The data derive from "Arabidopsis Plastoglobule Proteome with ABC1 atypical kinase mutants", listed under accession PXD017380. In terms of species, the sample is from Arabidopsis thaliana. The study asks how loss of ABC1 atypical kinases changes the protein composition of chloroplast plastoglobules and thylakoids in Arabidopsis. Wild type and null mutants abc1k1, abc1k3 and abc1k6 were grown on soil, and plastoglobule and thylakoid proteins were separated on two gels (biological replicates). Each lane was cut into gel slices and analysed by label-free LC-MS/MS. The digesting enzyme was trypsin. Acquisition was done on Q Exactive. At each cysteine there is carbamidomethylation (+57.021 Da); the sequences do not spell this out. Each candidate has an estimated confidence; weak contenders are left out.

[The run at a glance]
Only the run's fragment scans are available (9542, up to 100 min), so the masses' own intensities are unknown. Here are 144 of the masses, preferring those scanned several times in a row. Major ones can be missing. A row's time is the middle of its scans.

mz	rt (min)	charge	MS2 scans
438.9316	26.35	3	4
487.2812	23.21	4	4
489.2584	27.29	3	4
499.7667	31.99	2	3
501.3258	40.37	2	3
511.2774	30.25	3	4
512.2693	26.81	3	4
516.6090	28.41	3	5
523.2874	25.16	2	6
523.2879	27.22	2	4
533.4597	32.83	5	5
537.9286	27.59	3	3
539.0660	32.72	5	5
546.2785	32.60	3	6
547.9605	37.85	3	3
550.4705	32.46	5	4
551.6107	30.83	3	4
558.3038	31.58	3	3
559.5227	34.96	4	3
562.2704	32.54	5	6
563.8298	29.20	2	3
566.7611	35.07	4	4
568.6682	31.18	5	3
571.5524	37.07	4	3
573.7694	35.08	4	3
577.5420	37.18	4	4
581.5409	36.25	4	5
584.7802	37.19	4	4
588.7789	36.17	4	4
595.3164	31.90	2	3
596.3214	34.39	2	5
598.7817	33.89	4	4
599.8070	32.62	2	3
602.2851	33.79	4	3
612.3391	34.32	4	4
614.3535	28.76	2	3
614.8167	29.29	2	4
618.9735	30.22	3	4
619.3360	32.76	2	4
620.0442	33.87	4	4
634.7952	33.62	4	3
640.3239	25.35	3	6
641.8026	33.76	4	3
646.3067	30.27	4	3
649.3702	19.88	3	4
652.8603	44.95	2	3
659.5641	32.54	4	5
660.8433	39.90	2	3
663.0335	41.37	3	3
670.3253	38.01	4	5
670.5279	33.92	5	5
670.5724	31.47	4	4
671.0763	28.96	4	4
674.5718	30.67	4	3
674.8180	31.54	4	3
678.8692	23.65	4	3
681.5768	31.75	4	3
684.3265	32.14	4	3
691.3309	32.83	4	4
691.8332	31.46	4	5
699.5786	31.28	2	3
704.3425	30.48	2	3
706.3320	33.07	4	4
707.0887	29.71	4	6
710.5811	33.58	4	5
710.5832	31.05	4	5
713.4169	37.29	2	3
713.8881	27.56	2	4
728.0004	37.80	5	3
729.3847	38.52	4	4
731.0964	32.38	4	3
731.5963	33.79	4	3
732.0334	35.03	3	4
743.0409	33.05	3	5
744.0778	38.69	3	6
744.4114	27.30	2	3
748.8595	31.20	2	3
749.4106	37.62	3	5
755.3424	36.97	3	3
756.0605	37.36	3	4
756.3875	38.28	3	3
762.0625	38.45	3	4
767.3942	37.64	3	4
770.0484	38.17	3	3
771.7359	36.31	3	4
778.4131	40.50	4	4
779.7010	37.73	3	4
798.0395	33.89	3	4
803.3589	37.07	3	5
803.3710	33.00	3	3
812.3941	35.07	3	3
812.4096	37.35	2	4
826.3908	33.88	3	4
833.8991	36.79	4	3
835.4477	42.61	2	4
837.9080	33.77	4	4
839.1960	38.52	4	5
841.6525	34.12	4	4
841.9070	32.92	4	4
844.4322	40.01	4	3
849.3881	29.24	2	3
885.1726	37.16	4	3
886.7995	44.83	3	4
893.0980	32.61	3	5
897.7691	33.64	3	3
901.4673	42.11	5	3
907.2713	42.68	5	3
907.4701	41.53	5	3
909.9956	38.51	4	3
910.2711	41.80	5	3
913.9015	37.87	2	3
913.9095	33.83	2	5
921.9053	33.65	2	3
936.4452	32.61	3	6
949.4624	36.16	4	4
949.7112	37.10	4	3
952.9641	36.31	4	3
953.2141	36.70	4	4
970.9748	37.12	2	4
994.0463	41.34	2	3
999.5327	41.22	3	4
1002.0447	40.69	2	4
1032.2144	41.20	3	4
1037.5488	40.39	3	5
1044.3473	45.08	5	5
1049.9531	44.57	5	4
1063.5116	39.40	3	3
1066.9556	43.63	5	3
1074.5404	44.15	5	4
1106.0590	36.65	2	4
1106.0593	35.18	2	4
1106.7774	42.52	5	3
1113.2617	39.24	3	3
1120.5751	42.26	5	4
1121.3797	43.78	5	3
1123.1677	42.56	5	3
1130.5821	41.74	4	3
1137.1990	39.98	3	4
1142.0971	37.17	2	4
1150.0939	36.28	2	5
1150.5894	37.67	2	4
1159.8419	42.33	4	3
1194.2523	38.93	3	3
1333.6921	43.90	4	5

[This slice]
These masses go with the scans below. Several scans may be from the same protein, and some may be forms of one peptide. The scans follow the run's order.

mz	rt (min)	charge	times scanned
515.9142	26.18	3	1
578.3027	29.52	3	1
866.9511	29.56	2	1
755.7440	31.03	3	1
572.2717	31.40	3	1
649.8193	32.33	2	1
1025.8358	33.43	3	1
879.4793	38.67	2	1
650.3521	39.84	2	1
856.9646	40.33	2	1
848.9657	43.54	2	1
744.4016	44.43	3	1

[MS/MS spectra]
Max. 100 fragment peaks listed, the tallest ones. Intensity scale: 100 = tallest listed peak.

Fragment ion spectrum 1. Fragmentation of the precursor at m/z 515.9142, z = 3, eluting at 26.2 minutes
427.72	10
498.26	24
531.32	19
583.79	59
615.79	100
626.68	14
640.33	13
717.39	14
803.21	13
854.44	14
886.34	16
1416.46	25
Peptide matches:
- DSLSM[Oxidation]AAHADGEVVK - 90%
Fragment assignments: 427.72 (y8++), 531.32 (y5+), 615.79 (y12++), 717.39 (y7+), 854.44 (y8+)

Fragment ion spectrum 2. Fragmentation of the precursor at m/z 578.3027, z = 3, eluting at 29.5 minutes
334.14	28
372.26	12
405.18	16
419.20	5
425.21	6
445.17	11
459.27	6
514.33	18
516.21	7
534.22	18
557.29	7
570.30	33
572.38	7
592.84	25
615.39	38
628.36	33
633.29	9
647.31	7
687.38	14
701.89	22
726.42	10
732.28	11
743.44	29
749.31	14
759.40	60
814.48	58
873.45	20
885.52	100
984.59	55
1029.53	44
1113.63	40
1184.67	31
Peptide matches:
- SQDFAAEVAAQTAAKPK - 99%
Fragment assignments: 372.26 (y3+), 405.18 (DFAA internal), 419.20 (FAAE internal), 592.84 (y12++), 615.39 (y6+), 628.36 (y13++), 701.89 (y14++), 726.42 (y7-NH3+), 732.28 (b7-NH3+), 743.44 (y7+), 749.31 (b7+), 759.40 (y15++), 814.48 (y8+), 885.52 (y9+), 984.59 (y10+), 1113.63 (y11+), 1184.67 (y12+)

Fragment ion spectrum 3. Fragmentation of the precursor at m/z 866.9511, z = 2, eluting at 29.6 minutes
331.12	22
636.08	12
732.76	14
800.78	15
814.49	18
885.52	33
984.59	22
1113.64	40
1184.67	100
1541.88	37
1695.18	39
Same neutral mass as scan 2, at another charge and at about the same time. Recurring here: that scan's y8+, y9+, y10+, y11+ and y12+.
Peptide matches:
- SQDFAAEVAAQTAAKPK - 90%
Fragment assignments: 814.49 (y8+), 885.52 (y9+), 984.59 (y10+), 1113.64 (y11+), 1184.67 (y12+)

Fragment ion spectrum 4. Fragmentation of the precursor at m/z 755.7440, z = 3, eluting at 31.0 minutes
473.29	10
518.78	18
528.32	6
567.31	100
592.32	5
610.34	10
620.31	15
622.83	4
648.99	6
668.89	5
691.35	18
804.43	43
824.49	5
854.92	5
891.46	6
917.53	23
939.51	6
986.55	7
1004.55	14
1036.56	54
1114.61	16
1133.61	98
Peptide matches:
- GGGPTHLAILSQPPDTIHGQLR - 99%
Fragment assignments: 473.29 (y4+), 518.78 (y9++), 567.31 (y10++), 610.34 (y5+), 620.31 (b7+), 622.83 (y11-NH3++), 691.35 (b8+), 804.43 (b9+), 824.49 (y7+), 917.53 (b10+), 939.51 (y8+), 986.55 (b11-H2O+), 1004.55 (b11+), 1036.56 (y9+), 1114.61 (b12-H2O+), 1133.61 (y10+)

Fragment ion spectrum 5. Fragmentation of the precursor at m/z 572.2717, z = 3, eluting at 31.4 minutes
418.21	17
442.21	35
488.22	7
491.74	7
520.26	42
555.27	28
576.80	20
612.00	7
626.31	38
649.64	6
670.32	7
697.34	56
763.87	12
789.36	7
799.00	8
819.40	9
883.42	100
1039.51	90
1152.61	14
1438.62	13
Peptide matches:
- GMEGSTLGVWAAHGEGR - 99%
Fragment assignments: 418.21 (y4+), 442.21 (y8++), 491.74 (y9++), 520.26 (y10++), 555.27 (y5+), 576.80 (y11++), 626.31 (y6+), 697.34 (y7+), 763.87 (y15++), 883.42 (y8+), 1039.51 (y10+), 1152.61 (y11+)

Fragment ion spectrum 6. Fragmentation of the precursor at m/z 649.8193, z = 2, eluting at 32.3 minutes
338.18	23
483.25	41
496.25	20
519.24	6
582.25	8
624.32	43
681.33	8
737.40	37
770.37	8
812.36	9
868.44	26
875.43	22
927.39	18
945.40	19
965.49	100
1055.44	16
Peptide matches:
- FGEPMIQGYTR - 99%
Fragment assignments: 483.25 (y8++), 496.25 (y4+), 624.32 (y5+), 737.40 (y6+), 868.44 (y7+), 965.49 (y8+)

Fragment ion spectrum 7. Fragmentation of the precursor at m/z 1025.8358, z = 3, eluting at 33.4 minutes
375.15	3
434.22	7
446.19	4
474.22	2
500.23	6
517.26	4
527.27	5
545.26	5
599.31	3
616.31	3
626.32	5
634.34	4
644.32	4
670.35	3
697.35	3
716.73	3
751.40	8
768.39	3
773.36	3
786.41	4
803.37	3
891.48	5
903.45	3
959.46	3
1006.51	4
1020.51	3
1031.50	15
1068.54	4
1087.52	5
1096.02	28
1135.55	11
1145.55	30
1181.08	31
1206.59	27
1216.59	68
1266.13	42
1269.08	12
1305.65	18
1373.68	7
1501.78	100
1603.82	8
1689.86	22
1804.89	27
Peptide matches:
- ATGTDVVAAVEEQDSTPVVAEDKETVASEK - 99%
Fragment assignments: 375.15 (TGTD internal), 434.22 (y4+), 446.19 (b5+), 517.26 (a6+), 545.26 (b6+), 626.32 (b7-H2O+), 634.34 (y6+), 644.32 (b7+), 697.35 (b8-H2O+), 751.40 (y14++), 768.39 (b9-H2O+), 786.41 (b9+), 891.48 (y8+), 1006.51 (y9+), 1031.50 (y19++), 1096.02 (y20++), 1135.55 (y10+), 1145.55 (y21++), 1181.08 (y22++), 1206.59 (y11+), 1216.59 (y23++), 1266.13 (y24++), 1305.65 (y12+), 1501.78 (y14+), 1689.86 (y16+), 1804.89 (y17+)

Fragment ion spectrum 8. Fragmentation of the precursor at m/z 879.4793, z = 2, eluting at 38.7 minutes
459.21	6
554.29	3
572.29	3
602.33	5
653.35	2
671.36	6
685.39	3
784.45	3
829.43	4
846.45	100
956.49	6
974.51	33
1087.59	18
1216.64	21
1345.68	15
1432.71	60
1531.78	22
Peptide matches:
- LLVSEELQPFGEQLR - 99%
Fragment assignments: 602.33 (y5+), 653.35 (b6-H2O+), 671.36 (b6+), 784.45 (b7+), 829.43 (y7-NH3+), 846.45 (y7+), 956.49 (y8-H2O+), 974.51 (y8+), 1087.59 (y9+), 1216.64 (y10+), 1345.68 (y11+), 1432.71 (y12+), 1531.78 (y13+)

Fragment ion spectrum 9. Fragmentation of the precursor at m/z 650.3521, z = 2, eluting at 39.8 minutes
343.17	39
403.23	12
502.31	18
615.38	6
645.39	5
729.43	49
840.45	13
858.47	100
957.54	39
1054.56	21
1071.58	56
Peptide matches:
- DINVENLVDLR - 99%
Fragment assignments: 403.23 (y3+), 502.31 (y4+), 615.38 (y5+), 729.43 (y6+), 858.47 (y7+), 957.54 (y8+), 1054.56 (y9-NH3+), 1071.58 (y9+)

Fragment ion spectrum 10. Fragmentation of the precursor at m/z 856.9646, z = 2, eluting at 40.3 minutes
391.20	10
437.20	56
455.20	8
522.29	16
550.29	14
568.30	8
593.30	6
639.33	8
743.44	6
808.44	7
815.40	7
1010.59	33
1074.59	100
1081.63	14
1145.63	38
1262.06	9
Peptide matches:
- EPLDIAPGITLM[Oxidation]DALK - 60%
Fragment assignments: 437.20 (b4-H2O+), 550.29 (b5-H2O+), 568.30 (b5+), 593.30 (y5+), 639.33 (b6+), 1010.59 (y10-CH4SO+), 1074.59 (y10+), 1081.63 (y11-CH4SO+), 1145.63 (y11+)

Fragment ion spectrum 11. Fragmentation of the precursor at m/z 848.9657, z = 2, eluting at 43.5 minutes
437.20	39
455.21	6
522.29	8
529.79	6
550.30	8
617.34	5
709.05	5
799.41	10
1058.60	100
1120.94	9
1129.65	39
Peptide matches:
- EPLDIAPGITLMDALK - 60%
Fragment assignments: 437.20 (b4-H2O+), 455.21 (b4+), 529.79 (y10++), 1058.60 (y10+), 1129.65 (y11+)

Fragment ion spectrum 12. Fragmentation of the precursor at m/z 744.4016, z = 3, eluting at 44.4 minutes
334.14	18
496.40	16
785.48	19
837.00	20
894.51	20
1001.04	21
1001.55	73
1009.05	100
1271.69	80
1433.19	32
Peptide matches:
- AFDVTAEIIGNVTDSPLIEVK - 60%
Fragment assignments: 334.14 (b3+), 785.48 (y7+), 1001.55 (y9+), 1271.69 (y12+)

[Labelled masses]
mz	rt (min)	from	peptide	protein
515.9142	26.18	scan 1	DSLSM[Oxidation]AAHADGEVVK	At1g74260
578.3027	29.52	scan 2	SQDFAAEVAAQTAAKPK	PETs
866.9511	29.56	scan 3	SQDFAAEVAAQTAAKPK	PETs
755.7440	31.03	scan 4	GGGPTHLAILSQPPDTIHGQLR	PPC2
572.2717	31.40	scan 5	GMEGSTLGVWAAHGEGR	At1g74260
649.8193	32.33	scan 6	FGEPMIQGYTR	At1g74260
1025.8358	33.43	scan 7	ATGTDVVAAVEEQDSTPVVAEDKETVASEK	PETs
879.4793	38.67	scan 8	LLVSEELQPFGEQLR	PPC2
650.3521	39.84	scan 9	DINVENLVDLR	TIC110
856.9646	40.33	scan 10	EPLDIAPGITLM[Oxidation]DALK (uncertain)	At1g74260, if the peptide is right
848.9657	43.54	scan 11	EPLDIAPGITLMDALK (uncertain)	At1g74260, if the peptide is right
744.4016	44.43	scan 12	AFDVTAEIIGNVTDSPLIEVK (uncertain)	At1g74260, if the peptide is right

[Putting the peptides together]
- Scans 1, 5 and 6: 3 peptides of Probable phosphoribosylformylglycinamidine synthase, chloroplastic/mitochondrial (At1g74260, Q9M8D3). These scans cover residues 481-491, 884-898 and 1290-1306 of its 1407 residues. Scans 10, 11 and 12 may belong here too.
- Scans 2, 3 and 7: 2 peptides of Polyprotein of EF-Ts, chloroplastic (PETs, Q9SZD6). These scans cover residues 74-103 and 719-735 of its 953 residues.
- Scans 4 and 8: 2 peptides of Phosphoenolpyruvate carboxylase 2 (PPC2, Q5GM68). These scans cover residues 641-662 and 840-854 of its 963 residues.